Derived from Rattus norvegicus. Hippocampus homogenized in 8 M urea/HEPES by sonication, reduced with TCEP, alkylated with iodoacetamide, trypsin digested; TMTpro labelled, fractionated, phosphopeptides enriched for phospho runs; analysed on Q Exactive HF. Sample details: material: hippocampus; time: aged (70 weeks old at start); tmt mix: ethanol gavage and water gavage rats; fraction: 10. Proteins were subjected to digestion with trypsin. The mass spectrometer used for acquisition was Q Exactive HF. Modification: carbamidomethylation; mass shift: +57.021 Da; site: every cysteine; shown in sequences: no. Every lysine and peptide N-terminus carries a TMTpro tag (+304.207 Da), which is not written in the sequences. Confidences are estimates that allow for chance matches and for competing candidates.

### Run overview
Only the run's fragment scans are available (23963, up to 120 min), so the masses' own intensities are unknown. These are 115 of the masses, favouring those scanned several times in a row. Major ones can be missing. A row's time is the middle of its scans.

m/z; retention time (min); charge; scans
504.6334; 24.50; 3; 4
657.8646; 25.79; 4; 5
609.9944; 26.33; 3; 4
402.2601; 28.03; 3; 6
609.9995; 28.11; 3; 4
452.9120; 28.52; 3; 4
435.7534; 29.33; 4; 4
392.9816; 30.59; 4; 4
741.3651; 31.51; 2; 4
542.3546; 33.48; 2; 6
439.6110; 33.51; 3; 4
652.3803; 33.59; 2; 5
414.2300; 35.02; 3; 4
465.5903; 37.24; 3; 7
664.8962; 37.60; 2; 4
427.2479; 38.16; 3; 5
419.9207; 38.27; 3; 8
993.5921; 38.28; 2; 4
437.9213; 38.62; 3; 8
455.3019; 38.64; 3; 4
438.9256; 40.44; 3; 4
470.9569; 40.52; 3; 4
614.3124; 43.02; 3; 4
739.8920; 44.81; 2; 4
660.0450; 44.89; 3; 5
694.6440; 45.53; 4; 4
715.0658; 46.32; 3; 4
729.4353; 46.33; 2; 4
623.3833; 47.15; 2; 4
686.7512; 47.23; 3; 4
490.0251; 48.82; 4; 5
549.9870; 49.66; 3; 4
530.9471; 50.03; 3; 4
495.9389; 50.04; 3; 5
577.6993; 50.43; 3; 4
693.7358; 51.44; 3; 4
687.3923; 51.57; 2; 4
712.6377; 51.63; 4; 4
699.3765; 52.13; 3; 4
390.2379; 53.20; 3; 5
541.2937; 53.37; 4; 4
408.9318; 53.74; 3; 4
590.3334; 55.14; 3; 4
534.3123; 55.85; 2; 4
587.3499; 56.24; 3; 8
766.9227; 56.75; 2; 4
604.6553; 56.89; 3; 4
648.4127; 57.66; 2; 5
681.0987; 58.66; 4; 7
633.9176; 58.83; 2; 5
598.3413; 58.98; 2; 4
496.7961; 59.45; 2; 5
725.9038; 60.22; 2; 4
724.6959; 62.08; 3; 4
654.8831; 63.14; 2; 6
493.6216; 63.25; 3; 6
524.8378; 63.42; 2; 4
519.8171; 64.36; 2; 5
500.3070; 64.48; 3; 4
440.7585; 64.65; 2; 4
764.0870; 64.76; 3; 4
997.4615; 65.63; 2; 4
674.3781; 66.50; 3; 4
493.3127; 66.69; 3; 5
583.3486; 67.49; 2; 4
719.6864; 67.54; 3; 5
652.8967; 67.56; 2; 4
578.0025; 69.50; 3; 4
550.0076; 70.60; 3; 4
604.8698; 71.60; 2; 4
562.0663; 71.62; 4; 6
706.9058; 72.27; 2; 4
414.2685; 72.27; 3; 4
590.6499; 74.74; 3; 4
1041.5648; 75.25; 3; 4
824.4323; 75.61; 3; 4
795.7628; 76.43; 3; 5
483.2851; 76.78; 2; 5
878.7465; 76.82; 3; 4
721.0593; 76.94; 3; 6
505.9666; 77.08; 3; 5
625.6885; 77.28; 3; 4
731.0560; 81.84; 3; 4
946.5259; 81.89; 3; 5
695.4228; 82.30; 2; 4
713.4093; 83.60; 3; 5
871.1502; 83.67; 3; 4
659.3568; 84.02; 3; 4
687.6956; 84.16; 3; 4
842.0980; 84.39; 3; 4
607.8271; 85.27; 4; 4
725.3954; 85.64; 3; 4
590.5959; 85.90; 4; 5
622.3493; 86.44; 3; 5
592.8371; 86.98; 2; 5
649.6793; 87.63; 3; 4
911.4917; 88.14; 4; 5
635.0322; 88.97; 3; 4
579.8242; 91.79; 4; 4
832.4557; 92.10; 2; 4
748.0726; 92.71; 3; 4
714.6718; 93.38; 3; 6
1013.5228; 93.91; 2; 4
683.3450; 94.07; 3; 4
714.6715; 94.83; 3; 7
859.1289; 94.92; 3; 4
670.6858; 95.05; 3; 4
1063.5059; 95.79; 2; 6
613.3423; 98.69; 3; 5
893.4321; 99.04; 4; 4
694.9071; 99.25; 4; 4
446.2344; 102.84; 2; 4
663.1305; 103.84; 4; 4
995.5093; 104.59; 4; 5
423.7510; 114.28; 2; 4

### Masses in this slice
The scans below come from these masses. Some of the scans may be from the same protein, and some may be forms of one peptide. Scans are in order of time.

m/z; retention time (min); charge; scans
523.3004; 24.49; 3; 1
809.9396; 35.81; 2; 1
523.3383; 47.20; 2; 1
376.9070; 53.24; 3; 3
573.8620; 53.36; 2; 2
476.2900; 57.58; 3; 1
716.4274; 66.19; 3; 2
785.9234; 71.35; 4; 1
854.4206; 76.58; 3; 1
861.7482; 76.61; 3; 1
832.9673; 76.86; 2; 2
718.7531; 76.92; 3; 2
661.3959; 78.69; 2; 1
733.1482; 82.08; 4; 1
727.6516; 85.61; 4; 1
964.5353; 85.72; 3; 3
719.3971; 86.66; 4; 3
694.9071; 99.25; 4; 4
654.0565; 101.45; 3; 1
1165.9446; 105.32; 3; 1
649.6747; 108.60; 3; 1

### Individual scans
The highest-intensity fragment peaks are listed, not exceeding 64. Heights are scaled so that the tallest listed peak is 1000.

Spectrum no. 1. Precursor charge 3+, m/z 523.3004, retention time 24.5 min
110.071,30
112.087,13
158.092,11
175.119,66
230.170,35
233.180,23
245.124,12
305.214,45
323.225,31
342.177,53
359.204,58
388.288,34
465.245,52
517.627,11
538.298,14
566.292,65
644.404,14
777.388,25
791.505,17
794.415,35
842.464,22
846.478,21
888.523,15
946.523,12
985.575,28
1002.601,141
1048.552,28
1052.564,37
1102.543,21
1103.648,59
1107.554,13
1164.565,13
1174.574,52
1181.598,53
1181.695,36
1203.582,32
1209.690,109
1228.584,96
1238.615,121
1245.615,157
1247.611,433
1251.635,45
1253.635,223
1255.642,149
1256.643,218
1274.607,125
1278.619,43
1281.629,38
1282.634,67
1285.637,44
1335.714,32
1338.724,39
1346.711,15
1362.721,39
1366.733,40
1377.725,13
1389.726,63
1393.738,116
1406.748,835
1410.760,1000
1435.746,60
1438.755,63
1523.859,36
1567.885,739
Sequence: CTPNKPSR
P(correct): 0.85
Marked peaks: 175.119: y1, 359.204: y3, 791.505: y4, 1002.601: y6, 1103.648: y7, 465.245: b1, 566.292: b2, 777.388: b4, 1209.690: b5, 158.092: y1-NH3, 245.124: y2-NH3, 342.177: y3-NH3, 888.523: y5-NH3, 985.575: y6-NH3, 538.298: a2, 1181.695: a5, 517.627: prec-NH3^3, 1567.885: prec, 112.087: Imm-R-NH3, 305.214: cleaved tag

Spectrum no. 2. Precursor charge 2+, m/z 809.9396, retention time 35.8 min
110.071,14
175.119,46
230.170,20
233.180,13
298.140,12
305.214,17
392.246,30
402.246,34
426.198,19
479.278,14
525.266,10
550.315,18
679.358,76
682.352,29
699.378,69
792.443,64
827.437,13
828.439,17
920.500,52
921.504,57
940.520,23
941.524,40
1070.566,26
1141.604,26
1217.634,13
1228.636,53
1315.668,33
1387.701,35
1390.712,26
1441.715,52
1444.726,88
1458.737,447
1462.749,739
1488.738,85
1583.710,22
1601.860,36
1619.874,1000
Sequence: SSAEIQPAEQVR
P(correct): 0.99
Marked peaks: 175.119: y1, 402.246: y3, 699.378: y6, 827.437: y7, 940.520: y8, 392.246: b1, 479.278: b2, 550.315: b3, 679.358: b4, 792.443: b5, 920.500: b6, 1217.634: b9, 682.352: y6-NH3, 305.214: cleaved tag, 921.504: b6+i

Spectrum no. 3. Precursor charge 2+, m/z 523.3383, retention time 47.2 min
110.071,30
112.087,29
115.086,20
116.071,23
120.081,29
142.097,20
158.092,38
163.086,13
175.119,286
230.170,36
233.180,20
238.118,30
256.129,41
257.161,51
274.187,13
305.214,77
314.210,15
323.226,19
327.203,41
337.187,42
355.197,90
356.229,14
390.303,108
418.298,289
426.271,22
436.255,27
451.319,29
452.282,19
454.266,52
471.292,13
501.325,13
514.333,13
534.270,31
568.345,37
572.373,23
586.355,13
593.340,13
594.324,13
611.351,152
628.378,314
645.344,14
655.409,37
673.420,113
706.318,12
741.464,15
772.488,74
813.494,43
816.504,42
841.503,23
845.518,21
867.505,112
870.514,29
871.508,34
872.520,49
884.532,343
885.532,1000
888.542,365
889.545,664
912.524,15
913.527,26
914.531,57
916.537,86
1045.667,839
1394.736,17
Sequence: LPGTVVR
P(correct): 0.80
Close rivals: IPGTVVR, 0.20
I/L variants: identical fragment masses.
Marked peaks under the best match: 175.119: y1, 274.187: y2, 628.378: y6, 418.298: b1, 572.373: b3, 673.420: b4, 772.488: b5, 158.092: y1-NH3, 257.161: y2-NH3, 356.229: y3-NH3, 611.351: y6-NH3, 655.409: b4-H2O, 390.303: a1, 514.333: prec-H2O^2, 1045.667: prec, 238.118: internal PGT-H2O, 256.129: internal PGT, 355.197: internal PGTV, 454.266: internal PGTVV, 112.087: Imm-R-NH3, 305.214: cleaved tag

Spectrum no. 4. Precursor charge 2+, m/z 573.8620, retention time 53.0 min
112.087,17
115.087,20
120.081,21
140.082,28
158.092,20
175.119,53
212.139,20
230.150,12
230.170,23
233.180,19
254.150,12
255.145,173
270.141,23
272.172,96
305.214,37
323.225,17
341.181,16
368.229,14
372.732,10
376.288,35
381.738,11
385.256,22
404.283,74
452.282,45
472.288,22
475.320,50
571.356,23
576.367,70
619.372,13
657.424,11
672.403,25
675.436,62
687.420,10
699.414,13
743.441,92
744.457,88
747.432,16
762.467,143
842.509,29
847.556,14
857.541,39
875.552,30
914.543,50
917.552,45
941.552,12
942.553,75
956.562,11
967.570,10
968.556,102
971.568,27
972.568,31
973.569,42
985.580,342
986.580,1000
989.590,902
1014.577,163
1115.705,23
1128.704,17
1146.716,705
Sequence: VATVSLPR
P(correct): 0.99
Marked peaks: 175.119: y1, 272.172: y2, 385.256: y3, 472.288: y4, 571.356: y5, 672.403: y6, 743.441: y7, 404.283: b1, 475.320: b2, 576.367: b3, 675.436: b4, 762.467: b5, 875.552: b6, 158.092: y1-NH3, 255.145: y2-NH3, 368.229: y3-NH3, 657.424: b4-H2O, 744.457: b5-H2O, 857.541: b6-H2O, 376.288: a1, 847.556: a6, 1146.716: prec, 112.087: Imm-R-NH3, 305.214: cleaved tag

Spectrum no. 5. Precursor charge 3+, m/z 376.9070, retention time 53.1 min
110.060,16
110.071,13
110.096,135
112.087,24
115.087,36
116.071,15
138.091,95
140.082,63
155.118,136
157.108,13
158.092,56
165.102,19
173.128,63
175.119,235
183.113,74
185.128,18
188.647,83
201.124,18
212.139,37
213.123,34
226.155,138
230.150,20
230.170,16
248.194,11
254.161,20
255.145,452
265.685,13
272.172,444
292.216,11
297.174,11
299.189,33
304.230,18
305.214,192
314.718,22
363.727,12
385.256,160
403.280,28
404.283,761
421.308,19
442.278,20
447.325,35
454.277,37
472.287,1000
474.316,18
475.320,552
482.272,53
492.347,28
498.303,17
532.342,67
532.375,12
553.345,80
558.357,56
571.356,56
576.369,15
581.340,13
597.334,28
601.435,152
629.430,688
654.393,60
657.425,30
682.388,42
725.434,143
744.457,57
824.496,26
Against scan 4, the neutral mass is about 18.01 Da lighter. Recurring here: scan 4's b1, b2, y1, y2, y3, y4 and y5. Shifted by that mass: that scan's b3 to 558.357, b4 to 657.425, b5 to 744.457, y6 to 654.393, y7 to 725.434.
Sequence: VAT[Dehydrated]VSLPR
P(correct): 0.85
Marked peaks: 175.119: y1, 272.172: y2, 385.256: y3, 472.287: y4, 571.356: y5, 654.393: y6, 725.434: y7, 404.283: b1, 475.320: b2, 558.357: b3, 657.425: b4, 744.457: b5, 157.108: y1-H2O, 158.092: y1-NH3, 254.161: y2-H2O, 255.145: y2-NH3, 454.277: y4-H2O, 553.345: y5-H2O, 447.325: a2, 629.430: a4, 155.118: internal T[Dehydrated]V-CO, 165.102: internal T[Dehydrated]V-H2O, 173.128: internal SL-CO, 183.113: internal T[Dehydrated]V, 201.124: internal SL, 112.087: Imm-R-NH3, 305.214: cleaved tag

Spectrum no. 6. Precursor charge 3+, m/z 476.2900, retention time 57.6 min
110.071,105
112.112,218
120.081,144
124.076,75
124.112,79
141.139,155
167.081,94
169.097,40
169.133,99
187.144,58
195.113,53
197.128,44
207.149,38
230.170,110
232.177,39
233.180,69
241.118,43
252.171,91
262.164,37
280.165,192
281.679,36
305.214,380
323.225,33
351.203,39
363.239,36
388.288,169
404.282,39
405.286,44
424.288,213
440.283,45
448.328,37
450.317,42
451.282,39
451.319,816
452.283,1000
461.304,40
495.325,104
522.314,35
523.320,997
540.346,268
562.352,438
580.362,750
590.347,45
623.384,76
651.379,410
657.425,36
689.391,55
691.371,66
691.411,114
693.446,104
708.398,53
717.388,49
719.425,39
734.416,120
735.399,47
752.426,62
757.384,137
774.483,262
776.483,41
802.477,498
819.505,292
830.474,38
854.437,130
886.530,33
Sequence: FAQT[Dehydrated]LEK
P(correct): 0.80
Close rivals: FAQTLE[Dehydrated]K, 0.05
These differ only in where the modification sits.
Marked peaks under the best match: 451.319: y1, 580.362: y2, 693.446: y3, 776.483: y4, 452.283: b1, 523.320: b2, 651.379: b3, 734.416: b4, 562.352: y2-H2O, 281.679: y2-H2O^2, 886.530: y5-H2O, 717.388: b4-NH3, 830.474: b5-NH3, 424.288: a1, 495.325: a2, 623.384: a3, 169.133: internal T[Dehydrated]L-CO, 197.128: internal T[Dehydrated]L, 120.081: Imm-F, 305.214: cleaved tag

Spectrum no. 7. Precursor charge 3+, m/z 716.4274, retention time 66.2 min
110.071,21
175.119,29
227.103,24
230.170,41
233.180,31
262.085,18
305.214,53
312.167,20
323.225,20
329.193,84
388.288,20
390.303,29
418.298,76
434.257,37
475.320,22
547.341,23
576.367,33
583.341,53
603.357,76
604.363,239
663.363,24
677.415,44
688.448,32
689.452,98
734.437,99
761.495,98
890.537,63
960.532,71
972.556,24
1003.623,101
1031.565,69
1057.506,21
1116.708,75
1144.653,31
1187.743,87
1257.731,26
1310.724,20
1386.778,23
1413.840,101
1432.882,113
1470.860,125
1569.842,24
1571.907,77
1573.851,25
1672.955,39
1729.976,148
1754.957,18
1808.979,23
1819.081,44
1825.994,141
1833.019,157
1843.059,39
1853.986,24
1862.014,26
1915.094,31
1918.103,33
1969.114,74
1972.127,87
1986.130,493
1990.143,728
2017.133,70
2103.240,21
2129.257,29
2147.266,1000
Sequence: LGTTGPEALLEKPGR
P(correct): 0.99
Marked peaks: 175.119: y1, 329.193: y3, 761.495: y4, 890.537: y5, 1003.623: y6, 1116.708: y7, 1187.743: y8, 1413.840: y10, 1470.860: y11, 1571.907: y12, 1672.955: y13, 1729.976: y14, 418.298: b1, 475.320: b2, 576.367: b3, 677.415: b4, 734.437: b5, 960.532: b7, 1031.565: b8, 1144.653: b9, 1257.731: b10, 1386.778: b11, 1819.081: b12, 312.167: y3-NH3, 390.303: a1, 2147.266: prec, 305.214: cleaved tag

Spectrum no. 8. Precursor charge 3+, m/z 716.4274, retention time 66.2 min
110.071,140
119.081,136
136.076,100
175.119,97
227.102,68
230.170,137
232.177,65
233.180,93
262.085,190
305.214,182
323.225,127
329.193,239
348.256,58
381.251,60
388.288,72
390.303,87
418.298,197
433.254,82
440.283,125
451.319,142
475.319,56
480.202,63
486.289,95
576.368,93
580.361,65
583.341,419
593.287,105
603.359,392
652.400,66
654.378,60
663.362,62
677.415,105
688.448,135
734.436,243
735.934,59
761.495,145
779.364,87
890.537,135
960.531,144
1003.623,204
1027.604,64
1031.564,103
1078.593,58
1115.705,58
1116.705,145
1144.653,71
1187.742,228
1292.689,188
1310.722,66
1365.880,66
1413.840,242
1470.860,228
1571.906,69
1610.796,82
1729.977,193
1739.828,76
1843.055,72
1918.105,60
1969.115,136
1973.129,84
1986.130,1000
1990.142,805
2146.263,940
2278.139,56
The same precursor as scan 7 and at about the same time. Shared peaks include that scan's y5, y6, y7, y8, y10, y11, y12 and y14.
Sequence: LGTTGPEALLEKPGR
P(correct): 0.99
Marked peaks: 175.119: y1, 329.193: y3, 761.495: y4, 381.251: y4^2, 890.537: y5, 1003.623: y6, 1116.705: y7, 1187.742: y8, 1413.840: y10, 1470.860: y11, 735.934: y11^2, 1571.906: y12, 1729.977: y14, 418.298: b1, 475.319: b2, 576.368: b3, 677.415: b4, 734.436: b5, 960.531: b7, 1031.564: b8, 1144.653: b9, 390.303: a1, 305.214: cleaved tag

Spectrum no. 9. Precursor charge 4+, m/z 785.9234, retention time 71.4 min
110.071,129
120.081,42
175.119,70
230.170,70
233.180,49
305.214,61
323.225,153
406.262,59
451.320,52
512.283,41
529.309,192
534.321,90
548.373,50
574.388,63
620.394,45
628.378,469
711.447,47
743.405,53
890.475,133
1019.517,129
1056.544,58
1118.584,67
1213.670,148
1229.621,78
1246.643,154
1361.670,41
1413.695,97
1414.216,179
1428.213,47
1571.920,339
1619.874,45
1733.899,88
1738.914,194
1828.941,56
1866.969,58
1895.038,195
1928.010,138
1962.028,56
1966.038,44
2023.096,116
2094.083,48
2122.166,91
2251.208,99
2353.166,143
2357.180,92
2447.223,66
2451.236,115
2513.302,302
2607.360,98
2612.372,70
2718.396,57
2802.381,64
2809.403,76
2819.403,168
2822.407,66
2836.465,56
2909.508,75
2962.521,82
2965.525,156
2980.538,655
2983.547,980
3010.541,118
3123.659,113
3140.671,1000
Sequence: unidentified

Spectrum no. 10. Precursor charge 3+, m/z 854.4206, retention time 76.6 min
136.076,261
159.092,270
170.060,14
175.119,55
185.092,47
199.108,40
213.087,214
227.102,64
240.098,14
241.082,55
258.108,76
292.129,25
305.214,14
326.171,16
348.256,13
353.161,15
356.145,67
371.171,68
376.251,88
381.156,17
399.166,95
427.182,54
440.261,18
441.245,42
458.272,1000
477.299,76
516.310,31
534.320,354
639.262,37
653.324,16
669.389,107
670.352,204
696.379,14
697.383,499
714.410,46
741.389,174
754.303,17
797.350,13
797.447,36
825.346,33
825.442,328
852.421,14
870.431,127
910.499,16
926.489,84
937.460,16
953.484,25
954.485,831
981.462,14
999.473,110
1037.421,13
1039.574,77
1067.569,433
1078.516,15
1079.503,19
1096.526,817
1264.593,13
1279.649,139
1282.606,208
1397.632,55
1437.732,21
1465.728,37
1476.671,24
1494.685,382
Sequence: ATGYQELPDWPEEAPDPSVR
P(correct): 0.99
Marked peaks: 175.119: y1, 458.272: y4, 670.352: y6, 741.389: y7, 870.431: y8, 999.473: y9, 1096.526: y10, 1282.606: y11, 1397.632: y12, 1494.685: y13, 376.251: b1, 477.299: b2, 534.320: b3, 697.383: b4, 825.442: b5, 954.485: b6, 1067.569: b7, 1279.649: b9, 1465.728: b10, 440.261: y4-H2O, 441.245: y4-NH3, 653.324: y6-NH3, 852.421: y8-H2O, 981.462: y9-H2O, 1078.516: y10-H2O, 1079.503: y10-NH3, 1264.593: y11-H2O, 1476.671: y13-H2O, 516.310: b3-H2O, 937.460: b6-NH3, 348.256: a1, 669.389: a4, 797.447: a5, 926.489: a6, 1039.574: a7, 1437.732: a10, 185.092: internal PS, 199.108: internal PE-CO, 213.087: internal PD, 227.102: internal PE, 240.098: internal QE-H2O, 258.108: internal QE, 292.129: internal YQ, 326.171: internal LPD, 356.145: internal PEE, 399.166: internal PDW, 427.182: internal PEEA, 639.262: internal PEEAPD, 754.303: internal PDWPEE, 136.076: Imm-Y, 159.092: Imm-W, 305.214: cleaved tag

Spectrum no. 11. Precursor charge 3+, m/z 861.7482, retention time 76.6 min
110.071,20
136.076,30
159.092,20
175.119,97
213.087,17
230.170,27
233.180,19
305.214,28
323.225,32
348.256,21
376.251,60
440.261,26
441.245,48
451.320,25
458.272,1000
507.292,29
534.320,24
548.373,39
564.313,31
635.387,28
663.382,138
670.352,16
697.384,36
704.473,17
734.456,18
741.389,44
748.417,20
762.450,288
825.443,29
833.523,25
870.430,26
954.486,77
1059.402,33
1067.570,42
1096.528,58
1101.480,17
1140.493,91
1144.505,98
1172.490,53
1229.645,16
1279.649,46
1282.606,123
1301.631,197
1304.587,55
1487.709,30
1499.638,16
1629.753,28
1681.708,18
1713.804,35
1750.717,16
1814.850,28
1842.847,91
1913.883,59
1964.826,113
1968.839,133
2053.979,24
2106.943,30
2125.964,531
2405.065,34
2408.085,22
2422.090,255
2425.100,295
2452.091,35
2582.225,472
Compared with scan 10, the neutral mass is about 21.98 Da heavier. Shared peaks include scan 10's b7, y1, y4, y6, y7, y8, y10 and y11. Moved by the same mass: scan 10's b9 to 1301.631, b10 to 1487.709.
Sequence: ATGYQELPDWPEEAPDPSVR, carrying a sodium ion in place of a proton (+21.982 Da) at an undetermined site
P(correct): 0.90
Marked peaks: 175.119: y1, 458.272: y4, 670.352: y6, 741.389: y7, 870.430: y8, 1096.528: y10, 1282.606: y11, 1629.753: y14, 2106.943: y18, 376.251: b1, 534.320: b3, 697.384: b4, 825.443: b5, 954.486: b6, 1067.570: b7, 1301.631: b9, 1487.709: b10, 1713.804: b12, 1842.847: b13, 1913.883: b14, 2125.964: b16, 440.261: y4-H2O, 441.245: y4-NH3, 1499.638: y13-NH3, 348.256: a1, 1814.850: a13, 213.087: internal PD, 136.076: Imm-Y, 159.092: Imm-W, 305.214: cleaved tag

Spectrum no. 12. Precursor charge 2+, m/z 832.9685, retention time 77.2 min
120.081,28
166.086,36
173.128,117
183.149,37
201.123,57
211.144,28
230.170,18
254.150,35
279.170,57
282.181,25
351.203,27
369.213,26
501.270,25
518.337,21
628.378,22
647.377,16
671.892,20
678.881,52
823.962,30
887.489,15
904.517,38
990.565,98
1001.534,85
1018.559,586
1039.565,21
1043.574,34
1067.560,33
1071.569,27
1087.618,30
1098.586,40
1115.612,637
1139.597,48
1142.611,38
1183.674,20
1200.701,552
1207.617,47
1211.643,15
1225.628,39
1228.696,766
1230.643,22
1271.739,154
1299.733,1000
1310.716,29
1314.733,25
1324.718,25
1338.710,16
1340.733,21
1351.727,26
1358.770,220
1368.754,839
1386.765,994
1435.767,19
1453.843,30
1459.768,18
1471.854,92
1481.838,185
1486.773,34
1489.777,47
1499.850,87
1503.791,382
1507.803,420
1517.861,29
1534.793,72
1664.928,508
Sequence: GRPTSTNPIASIF
P(correct): 0.99
Marked peaks: 166.086: y1, 279.170: y2, 647.377: y6, 518.337: b2, 904.517: b6, 1018.559: b7, 1115.612: b8, 1228.696: b9, 1299.733: b10, 1386.765: b11, 1499.850: b12, 887.489: b6-NH3, 1001.534: b7-NH3, 501.270: b7-NH3^2, 1098.586: b8-NH3, 1368.754: b11-H2O, 1481.838: b12-H2O, 990.565: a7, 1087.618: a8, 1200.701: a9, 1271.739: a10, 1358.770: a11, 1471.854: a12, 823.962: prec-H2O^2, 1664.928: prec, 173.128: internal SI-CO, 183.149: internal PI-CO, 201.123: internal SI, 211.144: internal PI, 282.181: internal PIA, 369.213: internal PIAS, 120.081: Imm-F

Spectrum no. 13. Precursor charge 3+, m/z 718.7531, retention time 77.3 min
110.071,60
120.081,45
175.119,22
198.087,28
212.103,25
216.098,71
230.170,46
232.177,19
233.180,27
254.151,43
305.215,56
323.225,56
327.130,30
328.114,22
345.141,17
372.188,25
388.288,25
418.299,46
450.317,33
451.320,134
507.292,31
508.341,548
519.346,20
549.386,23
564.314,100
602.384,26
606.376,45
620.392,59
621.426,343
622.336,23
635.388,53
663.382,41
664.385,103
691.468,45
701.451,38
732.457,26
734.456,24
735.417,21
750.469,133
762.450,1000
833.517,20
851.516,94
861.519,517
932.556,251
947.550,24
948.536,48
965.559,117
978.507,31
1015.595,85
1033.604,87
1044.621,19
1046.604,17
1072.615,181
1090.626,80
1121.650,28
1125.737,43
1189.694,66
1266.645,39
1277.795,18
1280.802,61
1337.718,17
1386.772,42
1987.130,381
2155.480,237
Sequence: AMGVVVATGVNTEIGK
P(correct): 0.99
Marked peaks: 451.320: y1, 508.341: y2, 621.426: y3, 750.469: y4, 851.516: y5, 965.559: y6, 1121.650: y8, 507.292: b2, 564.314: b3, 663.382: b4, 762.450: b5, 861.519: b6, 932.556: b7, 1033.604: b8, 1090.626: b9, 1189.694: b10, 732.457: y4-H2O, 947.550: y6-H2O, 948.536: y6-NH3, 1015.595: b8-H2O, 1072.615: b9-H2O, 1386.772: b12-H2O, 635.388: a4, 734.456: a5, 198.087: internal NT-H2O, 216.098: internal NT, 327.130: internal NTE-H2O, 345.141: internal NTE, 372.188: internal TGVN, 305.215: cleaved tag

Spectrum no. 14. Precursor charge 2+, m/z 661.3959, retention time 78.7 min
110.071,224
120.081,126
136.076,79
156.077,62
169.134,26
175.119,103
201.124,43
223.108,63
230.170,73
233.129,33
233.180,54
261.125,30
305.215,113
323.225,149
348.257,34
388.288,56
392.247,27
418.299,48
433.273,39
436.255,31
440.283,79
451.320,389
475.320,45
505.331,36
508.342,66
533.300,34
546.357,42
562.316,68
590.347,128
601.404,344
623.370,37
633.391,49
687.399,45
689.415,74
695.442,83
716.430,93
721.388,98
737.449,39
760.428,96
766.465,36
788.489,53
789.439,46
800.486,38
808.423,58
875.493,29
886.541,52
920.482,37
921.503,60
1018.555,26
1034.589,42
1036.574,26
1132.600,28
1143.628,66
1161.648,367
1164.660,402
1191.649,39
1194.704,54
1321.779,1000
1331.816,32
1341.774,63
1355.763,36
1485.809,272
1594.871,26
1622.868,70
Sequence: MGIN[Deamidated]SILLR
P(correct): 0.90
Marked peaks: 175.119: y1, 601.404: y5, 716.430: y6, 886.541: y8, 436.255: b1, 721.388: b4, 808.423: b5, 921.503: b6, 1034.589: b7, 1321.779: prec, 305.215: cleaved tag

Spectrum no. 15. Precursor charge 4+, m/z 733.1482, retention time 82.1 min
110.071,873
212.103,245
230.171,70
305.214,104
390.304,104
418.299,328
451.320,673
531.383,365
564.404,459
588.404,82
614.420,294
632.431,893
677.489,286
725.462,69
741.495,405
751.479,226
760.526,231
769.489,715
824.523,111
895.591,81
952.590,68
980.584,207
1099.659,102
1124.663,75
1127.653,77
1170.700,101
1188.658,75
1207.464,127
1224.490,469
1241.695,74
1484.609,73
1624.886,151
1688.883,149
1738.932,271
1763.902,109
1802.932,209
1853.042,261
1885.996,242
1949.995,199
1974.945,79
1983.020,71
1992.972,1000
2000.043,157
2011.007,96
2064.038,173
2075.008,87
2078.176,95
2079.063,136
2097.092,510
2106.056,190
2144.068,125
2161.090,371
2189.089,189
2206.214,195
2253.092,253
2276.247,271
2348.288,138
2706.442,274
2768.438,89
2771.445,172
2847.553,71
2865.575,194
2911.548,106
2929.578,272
Sequence: IITHPNFNGNTLDNDIM[Oxidation]LIK, carrying a sodium ion in place of a proton (+21.982 Da) at an undetermined site
P(correct): 0.90
Marked peaks: 451.320: y1, 564.404: y2, 677.489: y3, 824.523: y4, 1688.883: y12, 1802.932: y13, 1949.995: y14, 2064.038: y15, 2161.090: y16, 418.299: b1, 531.383: b2, 632.431: b3, 769.489: b4, 980.584: b6, 1127.653: b7, 1241.695: b8, 1763.902: b13, 1992.972: b15, 2106.056: b16, 2253.092: b17, 760.526: y4-CH4SO, 1624.886: y12-CH4SO, 1738.932: y13-CH4SO, 1885.996: y14-CH4SO, 2000.043: y15-CH4SO, 2097.092: y16-CH4SO, 2144.068: y16-NH3, 614.420: b3-H2O, 751.479: b4-H2O, 1974.945: b15-H2O, 2189.089: b17-CH4SO, 390.304: a1, 741.495: a4, 952.590: a6, 1099.659: a7, 2929.578: prec, 212.103: internal PN, 110.071: Imm-H, 305.214: cleaved tag

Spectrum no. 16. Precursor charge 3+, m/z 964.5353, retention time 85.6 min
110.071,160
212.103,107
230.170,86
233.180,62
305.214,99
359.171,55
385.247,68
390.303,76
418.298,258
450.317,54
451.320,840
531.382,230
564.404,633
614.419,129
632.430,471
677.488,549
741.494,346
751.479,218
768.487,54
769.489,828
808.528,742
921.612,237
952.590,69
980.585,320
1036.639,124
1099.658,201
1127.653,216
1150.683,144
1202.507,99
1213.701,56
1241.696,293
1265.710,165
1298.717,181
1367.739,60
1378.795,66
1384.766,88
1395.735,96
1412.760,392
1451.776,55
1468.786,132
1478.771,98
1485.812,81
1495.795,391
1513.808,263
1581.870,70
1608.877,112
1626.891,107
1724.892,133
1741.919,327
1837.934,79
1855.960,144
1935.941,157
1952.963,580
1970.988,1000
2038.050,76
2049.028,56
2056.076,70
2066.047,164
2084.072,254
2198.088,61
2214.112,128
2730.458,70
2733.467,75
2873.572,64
Against scan 15, this peptide measures about 37.98 Da lighter. The peaks in common include that scan's b3, b4, b6, b7, b8, y1, y2 and y3.
Sequence: IITHPNFNGNTLDNDIMLIK
P(correct): 0.99
Marked peaks: 451.320: y1, 564.404: y2, 677.488: y3, 808.528: y4, 921.612: y5, 1036.639: y6, 1150.683: y7, 1265.710: y8, 1378.795: y9, 418.298: b1, 531.382: b2, 632.430: b3, 769.489: b4, 385.247: b4^2, 980.585: b6, 1127.653: b7, 1241.696: b8, 1298.717: b9, 1412.760: b10, 1513.808: b11, 1626.891: b12, 1741.919: b13, 1855.960: b14, 1970.988: b15, 2084.072: b16, 614.419: b3-H2O, 751.479: b4-H2O, 1395.735: b10-NH3, 1495.795: b11-H2O, 1608.877: b12-H2O, 1724.892: b13-NH3, 1952.963: b15-H2O, 2066.047: b16-H2O, 2198.088: b17-NH3, 390.303: a1, 741.494: a4, 952.590: a6, 1099.658: a7, 1213.701: a8, 1384.766: a10, 1485.812: a11, 2056.076: a16, 212.103: internal PN, 359.171: internal PNF, 110.071: Imm-H, 305.214: cleaved tag

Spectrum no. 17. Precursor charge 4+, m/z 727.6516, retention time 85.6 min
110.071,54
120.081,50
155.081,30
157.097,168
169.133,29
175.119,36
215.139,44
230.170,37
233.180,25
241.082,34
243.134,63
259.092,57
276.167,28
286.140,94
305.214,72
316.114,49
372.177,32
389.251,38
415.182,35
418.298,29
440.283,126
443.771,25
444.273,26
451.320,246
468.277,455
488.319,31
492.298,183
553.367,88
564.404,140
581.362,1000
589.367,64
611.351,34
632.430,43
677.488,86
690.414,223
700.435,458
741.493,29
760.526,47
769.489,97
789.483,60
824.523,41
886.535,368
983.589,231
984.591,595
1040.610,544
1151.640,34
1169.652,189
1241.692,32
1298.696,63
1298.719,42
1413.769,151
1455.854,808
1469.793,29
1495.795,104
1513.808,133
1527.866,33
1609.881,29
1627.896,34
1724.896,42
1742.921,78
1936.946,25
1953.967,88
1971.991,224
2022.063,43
Against scan 16, this peptide measures about 15.99 Da heavier. Shared peaks include scan 16's b3, b4, b8, b9, b11, y1, y2 and y3. Shifted by that mass: that scan's y4 to 824.523.
Sequence: IITHPNFNGNTLDNDIM[Oxidation]LIK
P(correct): 0.90
Marked peaks: 451.320: y1, 564.404: y2, 677.488: y3, 824.523: y4, 1609.881: y11, 418.298: b1, 632.430: b3, 769.489: b4, 1241.692: b8, 1298.719: b9, 1513.808: b11, 760.526: y4-CH4SO, 1495.795: b11-H2O, 1724.896: b13-NH3, 1953.967: b15-NH3, 741.493: a4, 110.071: Imm-H, 120.081: Imm-F, 305.214: cleaved tag

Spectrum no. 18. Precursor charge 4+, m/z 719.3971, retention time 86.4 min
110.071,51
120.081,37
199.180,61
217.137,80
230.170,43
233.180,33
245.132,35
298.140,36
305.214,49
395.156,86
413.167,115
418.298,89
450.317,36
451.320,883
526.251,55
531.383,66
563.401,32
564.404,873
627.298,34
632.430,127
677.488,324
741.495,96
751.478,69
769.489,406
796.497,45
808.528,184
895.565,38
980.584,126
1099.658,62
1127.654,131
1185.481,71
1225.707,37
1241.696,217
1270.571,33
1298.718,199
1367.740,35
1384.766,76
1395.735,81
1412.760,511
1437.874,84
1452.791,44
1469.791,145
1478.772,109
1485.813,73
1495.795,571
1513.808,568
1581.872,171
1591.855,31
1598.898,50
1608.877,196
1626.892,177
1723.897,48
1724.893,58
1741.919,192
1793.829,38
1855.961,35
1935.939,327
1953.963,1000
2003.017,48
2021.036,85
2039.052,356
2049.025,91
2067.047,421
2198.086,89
Relative to scan 16, the neutral mass is about 17.02 Da lighter. Shared peaks include scan 16's b10, b11, b12, b13, y1, y2, y3 and y4. Moved by the same mass: scan 16's b15 to 1953.963, b16 to 2067.047.
Sequence: IITHPNFNGNTLDN[Ammonia-loss]DIMLIK
P(correct): 0.65
Marked peaks: 451.320: y1, 564.404: y2, 677.488: y3, 808.528: y4, 418.298: b1, 531.383: b2, 632.430: b3, 769.489: b4, 980.584: b6, 1127.654: b7, 1241.696: b8, 1298.718: b9, 1412.760: b10, 1513.808: b11, 1626.892: b12, 1741.919: b13, 1953.963: b15, 2067.047: b16, 2198.086: b17, 751.478: b4-H2O, 1395.735: b10-NH3, 1495.795: b11-H2O, 1608.877: b12-H2O, 1723.897: b13-H2O, 1724.893: b13-NH3, 1935.939: b15-H2O, 2049.025: b16-H2O, 741.495: a4, 1099.658: a7, 1384.766: a10, 1485.813: a11, 1598.898: a12, 2039.052: a16, 217.137: internal IM-CO, 245.132: internal IM, 110.071: Imm-H, 120.081: Imm-F, 305.214: cleaved tag

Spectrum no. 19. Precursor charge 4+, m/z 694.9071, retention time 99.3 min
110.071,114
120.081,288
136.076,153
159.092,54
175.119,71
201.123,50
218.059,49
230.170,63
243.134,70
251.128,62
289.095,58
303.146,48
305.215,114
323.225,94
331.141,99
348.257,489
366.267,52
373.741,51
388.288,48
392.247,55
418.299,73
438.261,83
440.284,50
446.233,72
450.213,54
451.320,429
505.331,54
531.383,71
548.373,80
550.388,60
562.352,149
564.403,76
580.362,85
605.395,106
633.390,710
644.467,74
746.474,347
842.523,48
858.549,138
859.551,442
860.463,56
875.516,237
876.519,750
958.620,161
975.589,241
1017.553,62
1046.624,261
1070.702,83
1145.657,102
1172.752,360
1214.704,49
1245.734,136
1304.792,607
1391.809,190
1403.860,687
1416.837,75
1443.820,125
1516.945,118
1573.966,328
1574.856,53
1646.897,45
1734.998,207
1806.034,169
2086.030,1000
Sequence: SIGALEVACGIVMTLVPGRPK
P(correct): 0.95
Marked peaks: 451.320: y1, 548.373: y2, 858.549: y5, 1070.702: y7, 392.247: b1, 505.331: b2, 562.352: b3, 633.390: b4, 746.474: b5, 875.516: b6, 605.395: a4, 289.095: internal ACG, 331.141: internal VAC, 305.215: cleaved tag

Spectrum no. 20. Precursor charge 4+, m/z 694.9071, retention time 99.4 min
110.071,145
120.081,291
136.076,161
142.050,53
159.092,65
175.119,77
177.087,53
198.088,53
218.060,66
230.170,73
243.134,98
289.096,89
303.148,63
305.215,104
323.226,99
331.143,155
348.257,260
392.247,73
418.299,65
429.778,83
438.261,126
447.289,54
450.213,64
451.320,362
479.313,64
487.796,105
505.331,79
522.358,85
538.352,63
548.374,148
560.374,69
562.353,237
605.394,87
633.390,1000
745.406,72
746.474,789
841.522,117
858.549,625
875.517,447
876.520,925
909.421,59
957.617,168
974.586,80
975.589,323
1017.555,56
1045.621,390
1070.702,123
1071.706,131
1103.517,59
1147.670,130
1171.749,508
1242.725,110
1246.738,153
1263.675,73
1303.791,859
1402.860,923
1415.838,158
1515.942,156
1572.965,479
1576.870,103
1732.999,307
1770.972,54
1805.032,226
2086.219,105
The same precursor as scan 19 and at about the same time. Shared peaks include that scan's b3, b4, b5, b6, y1, y2, y5 and y7.
Sequence: SIGALEVACGIVMTLVPGRPK
P(correct): 0.98
Marked peaks: 451.320: y1, 548.374: y2, 858.549: y5, 429.778: y5^2, 957.617: y6, 479.313: y6^2, 1070.702: y7, 1171.749: y8, 392.247: b1, 505.331: b2, 562.353: b3, 633.390: b4, 746.474: b5, 875.517: b6, 974.586: b7, 1045.621: b8, 841.522: y5-NH3, 605.394: a4, 289.096: internal ACG, 331.143: internal VAC, 305.215: cleaved tag, 1071.706: y7+i

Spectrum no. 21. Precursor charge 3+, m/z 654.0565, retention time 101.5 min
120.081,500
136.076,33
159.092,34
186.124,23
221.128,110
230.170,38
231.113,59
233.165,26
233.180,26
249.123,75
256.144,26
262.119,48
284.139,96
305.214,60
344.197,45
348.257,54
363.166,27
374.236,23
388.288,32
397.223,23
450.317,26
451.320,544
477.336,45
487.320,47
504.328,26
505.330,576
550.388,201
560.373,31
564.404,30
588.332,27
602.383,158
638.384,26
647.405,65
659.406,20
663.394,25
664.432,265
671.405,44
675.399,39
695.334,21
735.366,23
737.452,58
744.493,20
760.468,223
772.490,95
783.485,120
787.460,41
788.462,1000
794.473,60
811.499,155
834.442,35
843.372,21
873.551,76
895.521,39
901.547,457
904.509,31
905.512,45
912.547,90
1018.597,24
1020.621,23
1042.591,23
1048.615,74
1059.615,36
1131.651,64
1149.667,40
Sequence: SLPWLFTFNVK
P(correct): 0.99
Marked peaks: 451.320: y1, 550.388: y2, 664.432: y3, 811.499: y4, 912.547: y5, 1059.615: y6, 505.330: b2, 602.383: b3, 788.462: b4, 901.547: b5, 1048.615: b6, 1149.667: b7, 647.405: y3-NH3, 794.473: y4-NH3, 895.521: y5-NH3, 1042.591: y6-NH3, 487.320: b2-H2O, 1131.651: b7-H2O, 477.336: a2, 760.468: a4, 873.551: a5, 1020.621: a6, 221.128: internal FT-CO, 231.113: internal FT-H2O, 249.123: internal FT, 256.144: internal PW-CO, 262.119: internal FN, 284.139: internal PW, 363.166: internal TFN, 397.223: internal LPW, 120.081: Imm-F, 159.092: Imm-W, 305.214: cleaved tag

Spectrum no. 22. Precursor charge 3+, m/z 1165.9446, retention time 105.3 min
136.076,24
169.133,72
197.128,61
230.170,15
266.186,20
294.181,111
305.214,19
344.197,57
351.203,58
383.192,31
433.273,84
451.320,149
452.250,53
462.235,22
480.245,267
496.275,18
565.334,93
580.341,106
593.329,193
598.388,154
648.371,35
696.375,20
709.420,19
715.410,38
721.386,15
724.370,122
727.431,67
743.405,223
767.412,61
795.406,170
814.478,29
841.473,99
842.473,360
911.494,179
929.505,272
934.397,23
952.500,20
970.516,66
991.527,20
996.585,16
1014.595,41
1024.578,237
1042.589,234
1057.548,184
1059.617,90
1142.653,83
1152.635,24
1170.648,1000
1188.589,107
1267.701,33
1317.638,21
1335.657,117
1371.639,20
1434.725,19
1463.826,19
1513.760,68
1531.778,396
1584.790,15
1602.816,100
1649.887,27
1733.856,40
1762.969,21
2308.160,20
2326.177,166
Sequence: QFYVSIQPPVGELMAPVFMSENEFK
P(correct): 0.99
Marked peaks: 451.320: y1, 598.388: y2, 727.431: y3, 841.473: y4, 970.516: y5, 1057.548: y6, 1188.589: y7, 1335.657: y8, 1434.725: y9, 1531.778: y10, 1602.816: y11, 1733.856: y12, 2326.177: y18, 433.273: b1, 580.341: b2, 743.405: b3, 842.473: b4, 929.505: b5, 1042.589: b6, 1170.648: b7, 1267.701: b8, 1463.826: b10, 1649.887: b12, 1762.969: b13, 709.420: y3-H2O, 952.500: y5-H2O, 1317.638: y8-H2O, 1513.760: y10-H2O, 2308.160: y18-H2O, 911.494: b5-H2O, 1024.578: b6-H2O, 1152.635: b7-H2O, 715.410: a3, 814.478: a4, 1014.595: a6, 1142.653: a7, 169.133: internal PV-CO, 197.128: internal PV, 294.181: internal PPV, 344.197: internal PVF, 351.203: internal PPVG, 383.192: internal PVGE, 480.245: internal PPVGE, 496.275: internal PVGEL, 593.329: internal PPVGEL, 136.076: Imm-Y, 305.214: cleaved tag

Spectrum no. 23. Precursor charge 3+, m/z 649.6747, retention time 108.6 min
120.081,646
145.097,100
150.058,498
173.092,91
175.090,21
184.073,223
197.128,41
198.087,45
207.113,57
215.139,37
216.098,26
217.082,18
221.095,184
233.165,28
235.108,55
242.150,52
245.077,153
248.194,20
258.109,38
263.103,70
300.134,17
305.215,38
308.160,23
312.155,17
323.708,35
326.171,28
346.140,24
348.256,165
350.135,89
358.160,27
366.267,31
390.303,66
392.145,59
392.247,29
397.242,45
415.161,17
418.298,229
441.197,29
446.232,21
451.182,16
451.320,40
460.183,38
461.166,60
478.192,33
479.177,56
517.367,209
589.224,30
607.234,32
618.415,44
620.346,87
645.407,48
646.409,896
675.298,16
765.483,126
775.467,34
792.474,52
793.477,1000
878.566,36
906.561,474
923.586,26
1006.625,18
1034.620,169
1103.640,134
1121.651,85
Sequence: IVEFLQSFDEITAM
P(correct): 0.99
Marked peaks: 150.058: y1, 221.095: y2, 418.298: b1, 517.367: b2, 646.409: b3, 793.477: b4, 906.561: b5, 1034.620: b6, 1121.651: b7, 775.467: b4-H2O, 1103.640: b7-H2O, 390.303: a1, 618.415: a3, 765.483: a4, 878.566: a5, 1006.625: a6, 145.097: internal TA-CO, 173.092: internal TA, 197.128: internal IT-H2O, 198.087: internal QS-H2O, 207.113: internal SF-CO, 215.139: internal IT, 216.098: internal QS, 217.082: internal DE-CO, 235.108: internal SF, 242.150: internal LQ, 245.077: internal DE, 263.103: internal FD, 350.135: internal SFD, 358.160: internal DEI, 392.145: internal FDE, 478.192: internal QSFD, 479.177: internal SFDE, 120.081: Imm-F, 305.215: cleaved tag

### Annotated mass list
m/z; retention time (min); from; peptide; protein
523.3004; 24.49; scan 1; CTPNKPSR; Atp2a2
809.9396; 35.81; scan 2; SSAEIQPAEQVR; Epb41l2
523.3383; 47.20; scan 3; LPGTVVR (I or L uncertain); Ap3b2
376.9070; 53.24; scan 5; VAT[Dehydrated]VSLPR; Trypsin (P00761) of Sus scrofa, a contaminant
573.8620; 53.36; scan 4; VATVSLPR; Trypsin (P00761) of Sus scrofa, a contaminant
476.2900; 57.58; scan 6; FAQT[Dehydrated]LEK (site uncertain); Idh2
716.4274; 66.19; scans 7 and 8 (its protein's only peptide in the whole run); LGTTGPEALLEKPGR; G4 (rests on one peptide)
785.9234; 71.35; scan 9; unassigned; -
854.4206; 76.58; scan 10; ATGYQELPDWPEEAPDPSVR; Ap3b2
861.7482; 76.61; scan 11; ATGYQELPDWPEEAPDPSVR with a sodium ion in place of a proton (+21.982 Da) (unlocalised); Ap3b2
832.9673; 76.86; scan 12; GRPTSTNPIASIF; Idh2
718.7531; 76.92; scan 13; AMGVVVATGVNTEIGK; Atp2a2
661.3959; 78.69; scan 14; MGIN[Deamidated]SILLR; Tmem35a
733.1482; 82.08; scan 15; IITHPNFNGNTLDNDIM[Oxidation]LIK and a sodium ion in place of a proton (+21.982 Da), position not fixed by the fragments; Trypsin (P00761) of Sus scrofa, a contaminant
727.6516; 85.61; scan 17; IITHPNFNGNTLDNDIM[Oxidation]LIK; Trypsin (P00761) of Sus scrofa, a contaminant
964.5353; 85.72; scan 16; IITHPNFNGNTLDNDIMLIK; Trypsin (P00761) of Sus scrofa, a contaminant
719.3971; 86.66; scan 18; IITHPNFNGNTLDN[Ammonia-loss]DIMLIK (uncertain); Trypsin (P00761) of Sus scrofa, a contaminant, if the peptide is right
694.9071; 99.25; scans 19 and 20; SIGALEVACGIVMTLVPGRPK; Tmem35a
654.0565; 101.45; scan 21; SLPWLFTFNVK; Epb41l2
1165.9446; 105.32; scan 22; QFYVSIQPPVGELMAPVFMSENEFK; Ap3b2
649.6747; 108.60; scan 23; IVEFLQSFDEITAM; Atp2a2

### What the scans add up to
- Scans 1, 13 and 23: 3 peptides of Sarcoplasmic/endoplasmic reticulum calcium ATPase 2 (Atp2a2, P11507). These scans cover residues 219-234, 498-505 and 686-699 of its 1043 residues.
- Scans 2 and 21: 2 peptides of Erythrocyte membrane protein band 4.1-like 2 (Epb41l2, A0A0G2K162). These scans cover residues 153-164 and 280-290 of its 1048 residues.
- Scans 3, 10, 11 and 22: 3 peptides of AP-3 complex subunit beta (Ap3b2, A0ABK0LE23). These scans cover residues 7-13, 678-697 and 1002-1026 of its 1125 residues.
- Scans 4, 5, 15, 16 and 17: 2 peptides of Trypsin (P00761, Sus scrofa), a common contaminant. These scans cover residues 78-97 and 108-115 of its 231 residues. Scan 18 may belong here too.
- Scans 6 and 12: 2 peptides of Isocitrate dehydrogenase [NADP], mitochondrial (Idh2, P56574). These scans cover residues 361-373 and 394-400 of its 452 residues.
- Scans 14, 19 and 20: 2 peptides of Novel acetylcholine receptor chaperone (Tmem35a, Q6JAM9). These scans cover residues 57-65 and 67-87 of its 167 residues.